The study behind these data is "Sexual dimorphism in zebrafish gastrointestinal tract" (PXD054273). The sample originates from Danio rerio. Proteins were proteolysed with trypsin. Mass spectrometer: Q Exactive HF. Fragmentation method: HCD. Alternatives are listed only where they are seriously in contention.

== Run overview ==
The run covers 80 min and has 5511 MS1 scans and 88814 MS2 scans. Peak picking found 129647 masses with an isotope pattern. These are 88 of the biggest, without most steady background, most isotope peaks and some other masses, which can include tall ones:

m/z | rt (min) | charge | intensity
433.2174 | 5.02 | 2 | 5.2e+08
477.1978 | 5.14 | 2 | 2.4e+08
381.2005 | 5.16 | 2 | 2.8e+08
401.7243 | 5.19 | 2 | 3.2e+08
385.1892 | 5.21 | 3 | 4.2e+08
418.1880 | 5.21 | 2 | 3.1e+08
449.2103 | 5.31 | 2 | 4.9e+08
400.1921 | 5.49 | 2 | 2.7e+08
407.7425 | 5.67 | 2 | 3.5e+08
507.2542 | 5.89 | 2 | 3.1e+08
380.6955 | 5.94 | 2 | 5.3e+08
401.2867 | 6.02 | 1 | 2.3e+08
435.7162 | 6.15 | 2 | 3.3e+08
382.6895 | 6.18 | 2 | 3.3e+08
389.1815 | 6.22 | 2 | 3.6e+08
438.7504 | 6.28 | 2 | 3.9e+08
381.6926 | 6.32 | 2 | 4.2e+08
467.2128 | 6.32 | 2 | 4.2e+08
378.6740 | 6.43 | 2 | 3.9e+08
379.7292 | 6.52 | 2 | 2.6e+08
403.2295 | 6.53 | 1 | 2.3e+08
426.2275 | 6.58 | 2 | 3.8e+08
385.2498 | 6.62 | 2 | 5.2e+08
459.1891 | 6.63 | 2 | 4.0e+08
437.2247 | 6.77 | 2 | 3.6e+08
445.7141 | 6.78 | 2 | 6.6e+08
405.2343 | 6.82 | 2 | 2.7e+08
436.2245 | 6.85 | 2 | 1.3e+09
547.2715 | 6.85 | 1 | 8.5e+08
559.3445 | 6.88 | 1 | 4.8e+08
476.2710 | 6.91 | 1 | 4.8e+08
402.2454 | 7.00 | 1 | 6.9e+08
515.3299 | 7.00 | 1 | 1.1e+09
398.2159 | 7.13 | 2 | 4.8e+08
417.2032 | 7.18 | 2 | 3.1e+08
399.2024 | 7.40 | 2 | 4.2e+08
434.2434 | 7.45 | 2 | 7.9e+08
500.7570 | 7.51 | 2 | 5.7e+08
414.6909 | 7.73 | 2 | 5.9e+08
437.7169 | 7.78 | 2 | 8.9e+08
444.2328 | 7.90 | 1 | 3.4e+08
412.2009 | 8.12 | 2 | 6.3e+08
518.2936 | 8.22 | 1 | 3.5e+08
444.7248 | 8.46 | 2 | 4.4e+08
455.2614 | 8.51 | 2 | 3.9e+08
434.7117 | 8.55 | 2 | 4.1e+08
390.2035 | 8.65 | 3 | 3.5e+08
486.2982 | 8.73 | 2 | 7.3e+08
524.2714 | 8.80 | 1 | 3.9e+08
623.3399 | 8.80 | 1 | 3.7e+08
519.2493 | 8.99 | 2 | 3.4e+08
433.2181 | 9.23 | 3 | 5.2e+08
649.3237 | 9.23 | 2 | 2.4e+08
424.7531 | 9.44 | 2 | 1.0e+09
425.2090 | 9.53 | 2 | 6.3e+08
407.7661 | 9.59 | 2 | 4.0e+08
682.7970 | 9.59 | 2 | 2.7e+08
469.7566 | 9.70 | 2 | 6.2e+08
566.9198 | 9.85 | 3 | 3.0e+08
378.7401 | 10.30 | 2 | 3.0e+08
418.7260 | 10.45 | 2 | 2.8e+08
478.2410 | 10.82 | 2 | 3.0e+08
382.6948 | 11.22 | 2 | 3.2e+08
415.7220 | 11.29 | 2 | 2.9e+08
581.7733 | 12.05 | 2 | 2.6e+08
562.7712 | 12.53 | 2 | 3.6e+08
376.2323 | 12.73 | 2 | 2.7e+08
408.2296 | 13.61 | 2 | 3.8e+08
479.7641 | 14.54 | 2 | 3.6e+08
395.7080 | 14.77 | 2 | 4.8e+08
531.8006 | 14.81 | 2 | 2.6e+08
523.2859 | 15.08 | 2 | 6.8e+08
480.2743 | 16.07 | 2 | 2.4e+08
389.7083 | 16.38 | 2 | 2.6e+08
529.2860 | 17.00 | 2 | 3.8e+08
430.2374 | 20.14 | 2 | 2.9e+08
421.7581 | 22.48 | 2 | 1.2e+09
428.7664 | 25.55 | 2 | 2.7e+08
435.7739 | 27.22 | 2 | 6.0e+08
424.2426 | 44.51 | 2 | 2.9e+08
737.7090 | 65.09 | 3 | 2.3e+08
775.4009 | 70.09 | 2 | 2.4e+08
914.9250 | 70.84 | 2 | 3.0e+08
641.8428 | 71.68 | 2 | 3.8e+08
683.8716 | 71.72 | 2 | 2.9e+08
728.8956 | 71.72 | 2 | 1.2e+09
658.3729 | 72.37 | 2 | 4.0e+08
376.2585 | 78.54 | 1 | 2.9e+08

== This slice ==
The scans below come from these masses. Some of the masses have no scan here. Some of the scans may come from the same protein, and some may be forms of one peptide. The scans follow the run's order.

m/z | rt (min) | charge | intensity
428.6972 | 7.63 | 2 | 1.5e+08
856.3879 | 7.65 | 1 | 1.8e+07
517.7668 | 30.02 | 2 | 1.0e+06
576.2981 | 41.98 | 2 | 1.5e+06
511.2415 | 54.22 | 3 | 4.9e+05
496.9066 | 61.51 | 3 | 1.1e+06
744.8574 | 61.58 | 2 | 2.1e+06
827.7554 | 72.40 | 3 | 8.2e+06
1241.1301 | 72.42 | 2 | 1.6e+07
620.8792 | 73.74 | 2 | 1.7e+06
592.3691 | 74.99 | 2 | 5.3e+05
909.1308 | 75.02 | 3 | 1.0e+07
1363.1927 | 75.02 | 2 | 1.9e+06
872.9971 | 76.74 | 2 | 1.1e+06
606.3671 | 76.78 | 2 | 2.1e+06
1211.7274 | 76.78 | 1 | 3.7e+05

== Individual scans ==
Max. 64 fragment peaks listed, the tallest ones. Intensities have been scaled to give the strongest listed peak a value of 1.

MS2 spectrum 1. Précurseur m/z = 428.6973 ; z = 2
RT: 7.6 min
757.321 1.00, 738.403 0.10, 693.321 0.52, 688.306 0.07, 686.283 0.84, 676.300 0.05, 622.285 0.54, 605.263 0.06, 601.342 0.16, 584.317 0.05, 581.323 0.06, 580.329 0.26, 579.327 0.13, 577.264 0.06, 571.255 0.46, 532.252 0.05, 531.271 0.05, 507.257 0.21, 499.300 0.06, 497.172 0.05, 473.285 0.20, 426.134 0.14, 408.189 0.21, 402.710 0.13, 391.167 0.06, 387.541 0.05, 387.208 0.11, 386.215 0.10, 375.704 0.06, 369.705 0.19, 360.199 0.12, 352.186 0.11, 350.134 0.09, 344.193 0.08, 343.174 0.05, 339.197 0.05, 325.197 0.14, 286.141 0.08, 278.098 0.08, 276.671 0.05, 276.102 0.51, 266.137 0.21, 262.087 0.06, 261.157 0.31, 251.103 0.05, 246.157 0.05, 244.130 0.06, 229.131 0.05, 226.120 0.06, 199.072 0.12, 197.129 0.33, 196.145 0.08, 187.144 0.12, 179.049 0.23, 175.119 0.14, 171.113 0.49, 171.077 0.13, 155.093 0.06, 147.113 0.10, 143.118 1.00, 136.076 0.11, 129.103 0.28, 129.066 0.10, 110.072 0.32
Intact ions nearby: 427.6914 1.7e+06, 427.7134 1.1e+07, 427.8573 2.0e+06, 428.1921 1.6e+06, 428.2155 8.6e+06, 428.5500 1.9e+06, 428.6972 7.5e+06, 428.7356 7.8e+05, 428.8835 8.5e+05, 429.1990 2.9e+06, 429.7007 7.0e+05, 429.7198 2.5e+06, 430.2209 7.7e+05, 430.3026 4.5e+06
Likeliest peptide: VADYM[+15.9949]NK
ID confidence: 99%
What each peak is: 143.118: a2, 757.321: y6, 686.283: y5, 622.285: y5-CH4SO, 693.321: y6-CH4SO, 171.113: b2, 571.255: y4, 261.157: y2, 129.103: y1-H2O, 507.257: y4-CH4SO, 408.189: y3, 426.134: internal DYM[+15.9949], 136.076: immonium Y, 147.113: y1, 350.134: internal ADY, 344.193: y3-CH4SO, 286.141: b3, 244.130: y2-NH3, 391.167: y3-NH3, 497.172: internal ADYM[+15.9949]

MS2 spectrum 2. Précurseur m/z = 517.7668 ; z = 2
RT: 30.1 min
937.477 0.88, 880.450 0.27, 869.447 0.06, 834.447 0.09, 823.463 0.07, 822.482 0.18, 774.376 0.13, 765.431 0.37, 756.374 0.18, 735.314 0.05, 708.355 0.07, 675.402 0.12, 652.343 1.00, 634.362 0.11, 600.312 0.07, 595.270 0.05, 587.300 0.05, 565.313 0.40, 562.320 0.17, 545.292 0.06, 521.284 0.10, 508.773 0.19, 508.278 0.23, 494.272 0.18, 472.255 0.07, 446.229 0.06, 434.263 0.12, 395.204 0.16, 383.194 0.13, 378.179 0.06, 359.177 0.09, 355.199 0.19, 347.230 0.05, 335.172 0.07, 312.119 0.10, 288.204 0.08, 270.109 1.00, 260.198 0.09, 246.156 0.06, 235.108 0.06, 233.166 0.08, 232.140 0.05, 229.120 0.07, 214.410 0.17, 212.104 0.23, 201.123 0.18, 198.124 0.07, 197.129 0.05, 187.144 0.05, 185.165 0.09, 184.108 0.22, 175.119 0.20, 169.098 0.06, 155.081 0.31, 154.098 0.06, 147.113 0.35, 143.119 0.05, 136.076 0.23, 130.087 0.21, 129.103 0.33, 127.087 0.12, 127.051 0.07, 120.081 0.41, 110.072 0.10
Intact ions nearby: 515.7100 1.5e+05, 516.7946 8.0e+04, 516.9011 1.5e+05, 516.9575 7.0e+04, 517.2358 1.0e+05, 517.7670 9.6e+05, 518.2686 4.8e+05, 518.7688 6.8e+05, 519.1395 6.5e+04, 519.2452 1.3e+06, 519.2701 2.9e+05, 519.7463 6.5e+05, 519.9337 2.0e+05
Likeliest peptide: PGDLSAVYGR
ID confidence: 99%
What each peak is: 270.109: b3, 652.343: y6, 937.477: y9, 565.313: y5, 765.431: y7, 155.081: b2, 880.450: y8, 136.076: immonium Y, 175.119: y1, 355.199: a4, 494.272: y4, 201.123: internal LS, 395.204: y3, 383.194: b4, 127.087: a2, 229.120: internal DL, 378.179: y3-NH3, 232.140: y2

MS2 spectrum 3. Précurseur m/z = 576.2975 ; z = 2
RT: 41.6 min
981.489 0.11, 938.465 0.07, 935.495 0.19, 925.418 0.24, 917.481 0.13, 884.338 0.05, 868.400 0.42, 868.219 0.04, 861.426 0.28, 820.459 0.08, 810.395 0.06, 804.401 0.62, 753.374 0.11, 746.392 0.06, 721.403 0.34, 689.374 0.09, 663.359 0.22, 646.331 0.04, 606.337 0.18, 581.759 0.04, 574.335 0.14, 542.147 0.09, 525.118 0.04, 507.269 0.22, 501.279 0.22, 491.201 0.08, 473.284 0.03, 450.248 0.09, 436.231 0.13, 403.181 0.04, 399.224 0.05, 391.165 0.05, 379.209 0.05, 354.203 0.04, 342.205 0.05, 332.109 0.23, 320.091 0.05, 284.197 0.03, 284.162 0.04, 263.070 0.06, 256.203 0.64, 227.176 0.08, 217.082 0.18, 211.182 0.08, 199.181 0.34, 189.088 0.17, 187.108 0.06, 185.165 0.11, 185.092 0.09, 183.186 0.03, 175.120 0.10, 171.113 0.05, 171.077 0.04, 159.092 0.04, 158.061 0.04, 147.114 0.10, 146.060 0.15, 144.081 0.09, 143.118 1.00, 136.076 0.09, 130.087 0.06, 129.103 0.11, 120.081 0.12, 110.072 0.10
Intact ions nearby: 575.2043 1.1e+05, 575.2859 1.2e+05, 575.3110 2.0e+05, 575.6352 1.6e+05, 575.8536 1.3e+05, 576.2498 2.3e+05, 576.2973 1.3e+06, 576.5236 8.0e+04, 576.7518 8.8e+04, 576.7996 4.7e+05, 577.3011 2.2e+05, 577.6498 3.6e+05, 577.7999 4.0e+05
Likeliest peptide: [+57.0215]-LIDM[+15.9949]GVAGFR
ID confidence: 35%
What each peak is: 143.118: a1, 256.203: a2, 804.401: y8-CH4SO, 868.400: y8, 606.337: y6, 917.481: y9-CH4SO, 120.081: immonium F, 981.489: y9, 753.374: y7, 175.120: y1, 689.374: y7-CH4SO, 450.248: y4, 399.224: b3, 379.209: y3, 171.113: b1, 320.091: internal DM[+15.9949]G, 284.197: b2

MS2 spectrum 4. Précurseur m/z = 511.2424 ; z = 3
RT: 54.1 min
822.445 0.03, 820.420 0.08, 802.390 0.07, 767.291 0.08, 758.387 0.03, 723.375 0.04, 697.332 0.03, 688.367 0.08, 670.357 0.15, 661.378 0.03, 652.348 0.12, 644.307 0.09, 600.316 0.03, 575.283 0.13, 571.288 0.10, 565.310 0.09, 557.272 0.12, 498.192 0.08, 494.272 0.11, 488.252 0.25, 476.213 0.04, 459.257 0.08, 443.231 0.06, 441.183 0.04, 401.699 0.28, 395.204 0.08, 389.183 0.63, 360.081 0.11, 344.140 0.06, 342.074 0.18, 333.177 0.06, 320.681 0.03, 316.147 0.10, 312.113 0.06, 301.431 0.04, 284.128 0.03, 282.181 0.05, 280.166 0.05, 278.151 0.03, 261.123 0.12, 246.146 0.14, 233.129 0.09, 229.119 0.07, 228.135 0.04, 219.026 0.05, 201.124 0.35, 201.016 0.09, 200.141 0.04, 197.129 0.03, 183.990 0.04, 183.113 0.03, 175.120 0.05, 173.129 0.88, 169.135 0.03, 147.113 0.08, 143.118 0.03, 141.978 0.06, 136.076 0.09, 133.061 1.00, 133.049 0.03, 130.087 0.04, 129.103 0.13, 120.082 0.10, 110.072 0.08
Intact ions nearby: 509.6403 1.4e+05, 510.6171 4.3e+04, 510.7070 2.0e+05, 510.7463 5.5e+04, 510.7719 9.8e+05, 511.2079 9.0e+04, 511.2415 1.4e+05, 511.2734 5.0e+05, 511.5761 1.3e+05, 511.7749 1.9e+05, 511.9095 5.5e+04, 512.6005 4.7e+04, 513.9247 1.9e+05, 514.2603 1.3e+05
Likeliest peptide: [+43.0058]-HMWPGDLSAVYGR
ID confidence: 35%
What each peak is: 652.348: y6, 494.272: y4, 136.076: immonium Y, 565.310: y5, 498.192: b3, 767.291: b6, 110.072: immonium H, 395.204: y3, 312.113: b2, 175.120: y1

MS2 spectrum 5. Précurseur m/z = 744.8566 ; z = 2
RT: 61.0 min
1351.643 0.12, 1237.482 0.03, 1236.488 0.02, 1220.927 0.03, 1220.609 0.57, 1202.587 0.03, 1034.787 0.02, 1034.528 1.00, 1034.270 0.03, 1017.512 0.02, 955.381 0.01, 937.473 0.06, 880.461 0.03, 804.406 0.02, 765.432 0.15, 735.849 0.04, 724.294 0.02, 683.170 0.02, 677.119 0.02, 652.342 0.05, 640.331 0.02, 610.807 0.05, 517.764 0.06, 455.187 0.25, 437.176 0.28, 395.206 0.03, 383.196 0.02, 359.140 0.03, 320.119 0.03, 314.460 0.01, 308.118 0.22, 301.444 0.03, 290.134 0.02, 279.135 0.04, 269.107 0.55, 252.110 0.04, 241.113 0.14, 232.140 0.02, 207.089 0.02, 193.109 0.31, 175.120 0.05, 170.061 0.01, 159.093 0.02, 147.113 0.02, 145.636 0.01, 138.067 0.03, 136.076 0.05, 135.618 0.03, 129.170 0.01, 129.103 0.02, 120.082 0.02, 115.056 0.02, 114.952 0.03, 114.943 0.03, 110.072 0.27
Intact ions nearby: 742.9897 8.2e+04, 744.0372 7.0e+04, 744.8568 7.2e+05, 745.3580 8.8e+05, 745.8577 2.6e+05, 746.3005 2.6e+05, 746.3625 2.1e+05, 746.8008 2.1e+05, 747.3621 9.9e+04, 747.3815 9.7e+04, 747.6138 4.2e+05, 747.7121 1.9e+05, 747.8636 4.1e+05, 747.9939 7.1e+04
Against scan 2, this peptide measures about 454.18 Da heavier. Recurring here: that scan's y1, y2, y3, y6, y7, y8 and y9. Moved by the same mass: that scan's b3 to 724.294 (b6 here).
Likeliest peptide: HMWPGDLSAVYGR
ID confidence: 99%
What each peak is: 1034.528: y10, 1220.609: y11, 269.107: b2, 437.176: b3-H2O, 110.072: immonium H, 455.187: b3, 765.432: y7, 241.113: a2, 1351.643: y12, 937.473: y9, 517.764: y10^2+, 610.807: y11^2+, 175.120: y1, 652.342: y6, 136.076: immonium Y, 735.849: prec-H2O^2+, 1202.587: y11-H2O, 395.206: y3, 880.461: y8, 159.093: immonium W, 1017.512: y10-NH3, 724.294: b6, 383.196: internal PGDL, 232.140: y2

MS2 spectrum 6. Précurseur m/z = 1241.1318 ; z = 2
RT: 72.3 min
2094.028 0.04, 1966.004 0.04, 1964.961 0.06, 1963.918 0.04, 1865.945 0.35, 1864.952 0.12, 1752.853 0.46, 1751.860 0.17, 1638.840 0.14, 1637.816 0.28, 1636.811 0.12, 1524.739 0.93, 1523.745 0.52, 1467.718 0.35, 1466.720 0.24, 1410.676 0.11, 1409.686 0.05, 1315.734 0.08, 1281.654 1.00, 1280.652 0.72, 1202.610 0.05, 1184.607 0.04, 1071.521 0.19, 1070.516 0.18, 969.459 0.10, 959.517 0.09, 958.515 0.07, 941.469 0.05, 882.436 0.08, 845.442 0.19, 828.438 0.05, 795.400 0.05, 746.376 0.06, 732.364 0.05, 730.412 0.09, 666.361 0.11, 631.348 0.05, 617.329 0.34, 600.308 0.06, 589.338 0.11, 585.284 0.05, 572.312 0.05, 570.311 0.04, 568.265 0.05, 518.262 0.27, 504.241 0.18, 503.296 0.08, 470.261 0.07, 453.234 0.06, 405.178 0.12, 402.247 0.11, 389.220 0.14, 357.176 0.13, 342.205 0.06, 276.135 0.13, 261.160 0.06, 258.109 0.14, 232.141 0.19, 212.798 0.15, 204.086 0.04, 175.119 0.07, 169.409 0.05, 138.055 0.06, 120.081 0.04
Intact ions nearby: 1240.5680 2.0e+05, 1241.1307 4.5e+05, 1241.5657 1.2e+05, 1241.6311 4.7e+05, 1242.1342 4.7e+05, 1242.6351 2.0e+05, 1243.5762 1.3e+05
Likeliest peptide: IFQEVIDLGGEPITSSEYTGIGR
ID confidence: 99%
What each peak is: 1281.654: b12-NH3, 1524.739: y15 M+1, 1280.652: y12, 1523.745: y15, 1467.718: y14 M+1, 617.329: b5, 518.262: b4, 1466.720: y14, 1071.521: y10 M+1, 845.442: b7, 232.141: y2, 1070.516: y10, 1751.860: y17, 389.220: b3, 258.109: internal QE, 276.135: internal FQ, 357.176: internal QEV, 1864.952: y18, 405.178: internal FQE, 1636.811: y16, 589.338: a5, 402.247: y4, 666.361: y6, 969.459: y9, 730.412: b6, 959.517: b8 M+1, 503.296: y5, 882.436: y8, 958.515: b8, 175.119: y1, 470.261: internal QEVI, 261.160: b2, 342.205: internal EVI, 600.308: b5-NH3, 1409.686: y13, 795.400: y7, 1184.607: y22^2+, 120.081: immonium F

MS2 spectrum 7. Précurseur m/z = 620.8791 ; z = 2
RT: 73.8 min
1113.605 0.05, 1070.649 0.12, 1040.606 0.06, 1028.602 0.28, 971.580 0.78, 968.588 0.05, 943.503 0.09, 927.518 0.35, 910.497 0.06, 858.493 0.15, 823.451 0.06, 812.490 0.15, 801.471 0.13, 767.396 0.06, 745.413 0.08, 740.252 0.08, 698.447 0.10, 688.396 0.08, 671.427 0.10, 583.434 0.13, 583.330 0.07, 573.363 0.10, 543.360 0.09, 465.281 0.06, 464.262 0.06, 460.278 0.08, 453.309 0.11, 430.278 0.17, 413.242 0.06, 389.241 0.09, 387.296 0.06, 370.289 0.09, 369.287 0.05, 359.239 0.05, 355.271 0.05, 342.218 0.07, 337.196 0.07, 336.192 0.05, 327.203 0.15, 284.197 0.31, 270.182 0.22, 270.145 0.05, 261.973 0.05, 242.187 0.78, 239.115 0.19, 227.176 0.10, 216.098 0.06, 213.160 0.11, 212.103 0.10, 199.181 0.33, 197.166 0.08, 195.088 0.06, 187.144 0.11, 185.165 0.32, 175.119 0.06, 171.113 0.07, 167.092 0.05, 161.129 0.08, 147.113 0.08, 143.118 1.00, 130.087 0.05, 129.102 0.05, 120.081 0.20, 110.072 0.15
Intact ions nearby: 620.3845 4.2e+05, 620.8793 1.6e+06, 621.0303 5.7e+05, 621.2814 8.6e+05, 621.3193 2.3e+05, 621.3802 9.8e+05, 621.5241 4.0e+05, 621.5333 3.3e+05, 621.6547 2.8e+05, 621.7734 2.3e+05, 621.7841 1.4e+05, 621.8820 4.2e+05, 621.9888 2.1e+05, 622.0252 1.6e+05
Likeliest peptide: [+57.0215]-LVGLLDLALEK
ID confidence: 80%
What each peak is: 143.118: a1, 971.580: y9, 242.187: a2, 199.181: internal LL-CO, 284.197: internal GLL, 270.182: b2, 327.203: b3, 801.471: y7, 1070.649: y10, 573.363: y5, 227.176: internal LL, 389.241: y3, 460.278: y4, 147.113: y1, 688.396: y6, 171.113: b1, 413.242: internal LDLA, 130.087: y1-NH3, 129.102: y1-H2O

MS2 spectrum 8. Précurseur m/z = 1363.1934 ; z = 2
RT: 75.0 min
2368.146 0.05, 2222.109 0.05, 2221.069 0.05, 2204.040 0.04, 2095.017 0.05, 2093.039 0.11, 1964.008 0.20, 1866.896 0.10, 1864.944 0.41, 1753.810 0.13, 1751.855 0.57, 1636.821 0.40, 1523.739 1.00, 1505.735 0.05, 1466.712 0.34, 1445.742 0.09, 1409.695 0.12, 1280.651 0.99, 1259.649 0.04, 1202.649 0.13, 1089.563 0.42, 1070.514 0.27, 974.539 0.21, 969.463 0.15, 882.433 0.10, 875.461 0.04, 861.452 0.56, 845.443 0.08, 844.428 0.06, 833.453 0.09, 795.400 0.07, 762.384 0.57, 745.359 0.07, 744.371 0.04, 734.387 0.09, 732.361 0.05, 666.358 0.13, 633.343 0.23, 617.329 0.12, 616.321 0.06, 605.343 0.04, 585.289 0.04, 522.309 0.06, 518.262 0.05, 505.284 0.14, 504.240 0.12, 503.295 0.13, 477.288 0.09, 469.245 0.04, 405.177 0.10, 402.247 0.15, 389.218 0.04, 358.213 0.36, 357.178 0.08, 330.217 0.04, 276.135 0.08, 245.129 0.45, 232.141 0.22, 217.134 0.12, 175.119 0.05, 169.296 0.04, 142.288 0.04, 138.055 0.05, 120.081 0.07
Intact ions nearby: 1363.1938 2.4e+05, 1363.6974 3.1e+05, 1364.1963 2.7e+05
Compared with scan 6, this peptide measures about 244.12 Da heavier. The peaks in common include that scan's y10, y12, y13, y14, y15, y16, y17 and y18. Moved by the same mass: that scan's b2 to 505.284 (b4 here), b3 to 633.343 (b5 here), b4 to 762.384 (b6 here), b5 to 861.452 (b7 here), b6 to 974.539 (b8 here).
Likeliest peptide: PFIFQEVIDLGGEPITSSEYTGIGR
ID confidence: 99%
What each peak is: 1523.739: y15, 1280.651: y12, 762.384: b6, 1751.855: y17, 861.452: b7, 245.129: b2, 1089.563: b9, 1864.944: y18, 1636.821: y16, 358.213: b3, 1466.712: y14, 1070.514: y10, 633.343: b5, 232.141: y2, 974.539: b8, 1964.008: y19, 402.247: y4, 969.463: y9, 505.284: b4, 1202.649: b10, 503.295: y5, 666.358: y6, 1409.695: y13, 217.134: a2, 2093.039: y20, 882.433: y8, 405.177: internal FQE, 477.288: a4, 1445.742: b13, 833.453: a7, 734.387: a6, 357.178: internal QEV, 276.135: internal FQ, 745.359: b6-NH3, 795.400: y7, 120.081: immonium F, 844.428: b7-NH3, 518.262: internal IFQE, 175.119: y1, 1505.735: y15-H2O, 605.343: a5, 330.217: a3, 389.218: internal IFQ, 744.371: b6-H2O

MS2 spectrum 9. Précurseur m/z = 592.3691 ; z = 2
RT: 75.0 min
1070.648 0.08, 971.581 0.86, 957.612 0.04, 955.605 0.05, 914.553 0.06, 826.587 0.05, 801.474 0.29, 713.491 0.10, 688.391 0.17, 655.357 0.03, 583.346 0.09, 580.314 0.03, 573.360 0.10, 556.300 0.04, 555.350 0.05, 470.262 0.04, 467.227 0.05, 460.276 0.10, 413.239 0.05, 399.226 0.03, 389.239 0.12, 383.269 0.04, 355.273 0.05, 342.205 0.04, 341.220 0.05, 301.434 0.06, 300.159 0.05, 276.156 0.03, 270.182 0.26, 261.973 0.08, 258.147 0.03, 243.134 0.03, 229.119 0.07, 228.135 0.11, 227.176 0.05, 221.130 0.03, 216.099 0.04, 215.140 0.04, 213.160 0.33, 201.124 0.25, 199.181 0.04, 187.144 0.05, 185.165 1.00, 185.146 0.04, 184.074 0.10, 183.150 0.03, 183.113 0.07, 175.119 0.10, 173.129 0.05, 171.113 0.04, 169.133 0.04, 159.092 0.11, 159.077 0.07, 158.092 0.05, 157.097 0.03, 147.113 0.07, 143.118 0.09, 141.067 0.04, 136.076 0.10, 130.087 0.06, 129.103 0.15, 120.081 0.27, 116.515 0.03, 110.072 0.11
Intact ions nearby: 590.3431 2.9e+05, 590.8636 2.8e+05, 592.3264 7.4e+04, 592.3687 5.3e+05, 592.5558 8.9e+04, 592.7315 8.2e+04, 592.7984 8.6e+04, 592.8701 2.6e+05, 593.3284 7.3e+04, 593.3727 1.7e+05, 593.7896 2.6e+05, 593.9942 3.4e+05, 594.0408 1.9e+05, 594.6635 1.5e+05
Likeliest peptide: LVGLLDLALEK
ID confidence: 99%
What each peak is: 185.165: a2, 971.581: y9, 213.160: b2, 801.474: y7, 270.182: b3, 201.124: internal LD-CO, 688.391: y6, 129.103: y1-H2O, 389.239: y3, 573.360: y5, 460.276: y4, 143.118: internal GL-CO, 1070.648: y10, 229.119: internal LD, 147.113: y1, 914.553: y8, 130.087: y1-NH3, 227.176: internal LL, 413.239: internal LDLA, 355.273: a4, 555.350: y5-H2O, 215.140: internal LE-CO, 199.181: internal LL-CO, 171.113: internal GL, 383.269: b4, 342.205: internal LLD, 243.134: internal LE, 258.147: y2-H2O, 399.226: internal GLLD, 157.097: internal VG, 276.156: y2

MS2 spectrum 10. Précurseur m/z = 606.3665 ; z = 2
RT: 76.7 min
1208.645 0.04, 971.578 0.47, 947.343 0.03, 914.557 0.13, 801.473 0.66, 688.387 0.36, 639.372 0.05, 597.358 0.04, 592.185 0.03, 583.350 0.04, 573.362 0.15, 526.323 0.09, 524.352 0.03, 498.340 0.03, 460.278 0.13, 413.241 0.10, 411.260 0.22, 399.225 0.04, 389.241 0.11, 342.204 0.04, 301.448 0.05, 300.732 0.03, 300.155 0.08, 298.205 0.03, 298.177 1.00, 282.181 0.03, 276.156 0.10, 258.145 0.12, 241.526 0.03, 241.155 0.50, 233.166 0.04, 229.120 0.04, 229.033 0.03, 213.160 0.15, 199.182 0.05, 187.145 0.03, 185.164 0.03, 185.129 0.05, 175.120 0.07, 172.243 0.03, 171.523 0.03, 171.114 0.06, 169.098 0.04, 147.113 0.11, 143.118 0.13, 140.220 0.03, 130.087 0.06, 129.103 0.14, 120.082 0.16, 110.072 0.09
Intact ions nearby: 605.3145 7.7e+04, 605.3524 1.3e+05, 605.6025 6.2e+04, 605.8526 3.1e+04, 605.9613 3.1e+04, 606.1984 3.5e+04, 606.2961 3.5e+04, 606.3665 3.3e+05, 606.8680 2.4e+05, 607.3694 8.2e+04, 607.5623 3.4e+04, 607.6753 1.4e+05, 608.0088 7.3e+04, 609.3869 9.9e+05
Against scan 9, this peptide measures about 27.99 Da heavier. Shared peaks include scan 9's y2, y3, y4, y5, y6, y7, y8 and y9. Moved by the same mass: that scan's b2 to 241.155, b3 to 298.177, b4 to 411.260.
Likeliest peptide: [+27.9949]-LVGLLDLALEK
ID confidence: 85%
What each peak is: 298.177: b3, 801.473: y7, 241.155: b2, 971.578: y9, 688.387: y6, 411.260: b4, 213.160: a2, 573.362: y5, 129.103: y1-H2O, 914.557: y8, 143.118: internal GL-CO, 460.278: y4, 258.145: y2-H2O, 147.113: y1, 389.241: y3, 413.241: internal LDLA, 276.156: y2, 300.155: internal DLA, 171.114: internal GL, 130.087: y1-NH3, 185.129: internal LA, 639.372: b6, 342.204: internal LLD, 229.120: internal LD, 399.225: internal GLLD, 597.358: prec-H2O^2+

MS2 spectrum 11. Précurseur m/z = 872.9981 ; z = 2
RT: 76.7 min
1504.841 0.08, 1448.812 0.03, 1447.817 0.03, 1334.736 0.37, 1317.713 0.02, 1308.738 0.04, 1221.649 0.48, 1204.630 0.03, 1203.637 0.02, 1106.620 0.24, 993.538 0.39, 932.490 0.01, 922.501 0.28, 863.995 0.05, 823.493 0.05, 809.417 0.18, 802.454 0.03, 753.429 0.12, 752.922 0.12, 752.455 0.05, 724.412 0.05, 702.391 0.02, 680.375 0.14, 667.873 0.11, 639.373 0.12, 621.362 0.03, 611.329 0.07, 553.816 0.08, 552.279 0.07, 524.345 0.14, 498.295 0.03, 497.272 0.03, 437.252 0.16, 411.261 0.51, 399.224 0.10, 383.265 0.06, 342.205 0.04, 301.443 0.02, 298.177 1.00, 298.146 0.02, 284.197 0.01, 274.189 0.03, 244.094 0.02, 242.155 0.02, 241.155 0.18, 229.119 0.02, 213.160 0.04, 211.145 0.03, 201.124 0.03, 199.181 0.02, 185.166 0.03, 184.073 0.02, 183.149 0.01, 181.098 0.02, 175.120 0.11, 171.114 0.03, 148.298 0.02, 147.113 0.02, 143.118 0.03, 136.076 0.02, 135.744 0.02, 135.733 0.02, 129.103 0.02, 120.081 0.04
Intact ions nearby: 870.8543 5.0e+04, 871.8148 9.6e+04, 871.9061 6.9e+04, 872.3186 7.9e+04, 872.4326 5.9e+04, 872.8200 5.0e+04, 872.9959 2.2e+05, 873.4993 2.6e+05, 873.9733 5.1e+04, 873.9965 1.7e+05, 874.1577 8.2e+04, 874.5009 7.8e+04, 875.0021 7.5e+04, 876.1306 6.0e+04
Compared with scan 10, this peptide measures about 533.26 Da heavier. Shared peaks include that scan's b2, b3, b4 and b6. Moved by the same mass: scan 10's y1 to 680.375 (y5 here), y2 to 809.417 (y6 here), y3 to 922.501 (y7 here), y4 to 993.538 (y8 here), y5 to 1106.620 (y9 here).
Likeliest peptide: [+27.9949]-LVGLLDLALEKDYVR
ID confidence: 90%
What each peak is: 298.177: b3, 411.261: b4, 1221.649: y10, 993.538: y8, 1334.736: y11, 922.501: y7, 1106.620: y9, 809.417: y6, 241.155: b2, 437.252: y3, 680.375: y5, 524.345: b5, 639.373: b6, 753.429: y13^2+ M+1, 752.922: y13^2+, 175.120: y1, 667.873: y11^2+, 399.224: internal GLLD, 553.816: y9^2+, 1504.841: y13, 611.329: y10^2+, 552.279: y4, 383.265: a4, 724.412: y12^2+, 752.455: b7, 863.995: prec-H2O^2+, 823.493: b8, 213.160: a2, 342.205: internal LLD, 1308.738: b12, 201.124: internal LD-CO, 1204.630: y10-NH3, 802.454: y14^2+, 274.189: y2, 621.362: b6-H2O, 171.114: internal GL, 1448.812: y12 M+1, 1447.817: y12, 143.118: internal GL-CO, 497.272: y8^2+, 1203.637: y10-H2O, 136.076: immonium Y, 1317.713: y11-NH3, 229.119: internal LD, 284.197: internal GLL

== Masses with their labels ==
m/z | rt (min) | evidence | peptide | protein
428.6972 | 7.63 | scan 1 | VADYM[+15.9949]NK | amy2a
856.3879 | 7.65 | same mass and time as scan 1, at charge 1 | VADYM[+15.9949]NK | amy2a
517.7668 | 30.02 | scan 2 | PGDLSAVYGR | amy2a
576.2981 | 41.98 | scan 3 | [+57.0215]-LIDM[+15.9949]GVAGFR (only a guess) | amy2a, if the peptide is right
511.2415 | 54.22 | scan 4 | [+43.0058]-HMWPGDLSAVYGR (only a guess) | amy2a, if the peptide is right
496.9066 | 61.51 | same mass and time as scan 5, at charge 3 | HMWPGDLSAVYGR | amy2a
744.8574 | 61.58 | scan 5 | HMWPGDLSAVYGR | amy2a
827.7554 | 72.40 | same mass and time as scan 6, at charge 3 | IFQEVIDLGGEPITSSEYTGIGR | amy2a
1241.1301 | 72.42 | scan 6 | IFQEVIDLGGEPITSSEYTGIGR | amy2a
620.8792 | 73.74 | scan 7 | [+57.0215]-LVGLLDLALEK (uncertain) | amy2a, if the peptide is right
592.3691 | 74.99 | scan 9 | LVGLLDLALEK | amy2a
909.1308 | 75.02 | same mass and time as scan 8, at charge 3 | PFIFQEVIDLGGEPITSSEYTGIGR | amy2a
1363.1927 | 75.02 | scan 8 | PFIFQEVIDLGGEPITSSEYTGIGR | amy2a
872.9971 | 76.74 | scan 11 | [+27.9949]-LVGLLDLALEKDYVR | amy2a
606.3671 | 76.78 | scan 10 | [+27.9949]-LVGLLDLALEK | amy2a
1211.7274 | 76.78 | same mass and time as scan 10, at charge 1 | [+27.9949]-LVGLLDLALEK | amy2a

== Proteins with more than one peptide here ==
- Scans 1, 2, 5, 6, 8, 9, 10 and 11: 7 peptides of Alpha-amylase (amy2a, Q6P5J0). These scans cover residues 177-191, 194-200, 216-228 and 243-267 of its 512 residues. Scans 3, 4 and 7 may belong here too.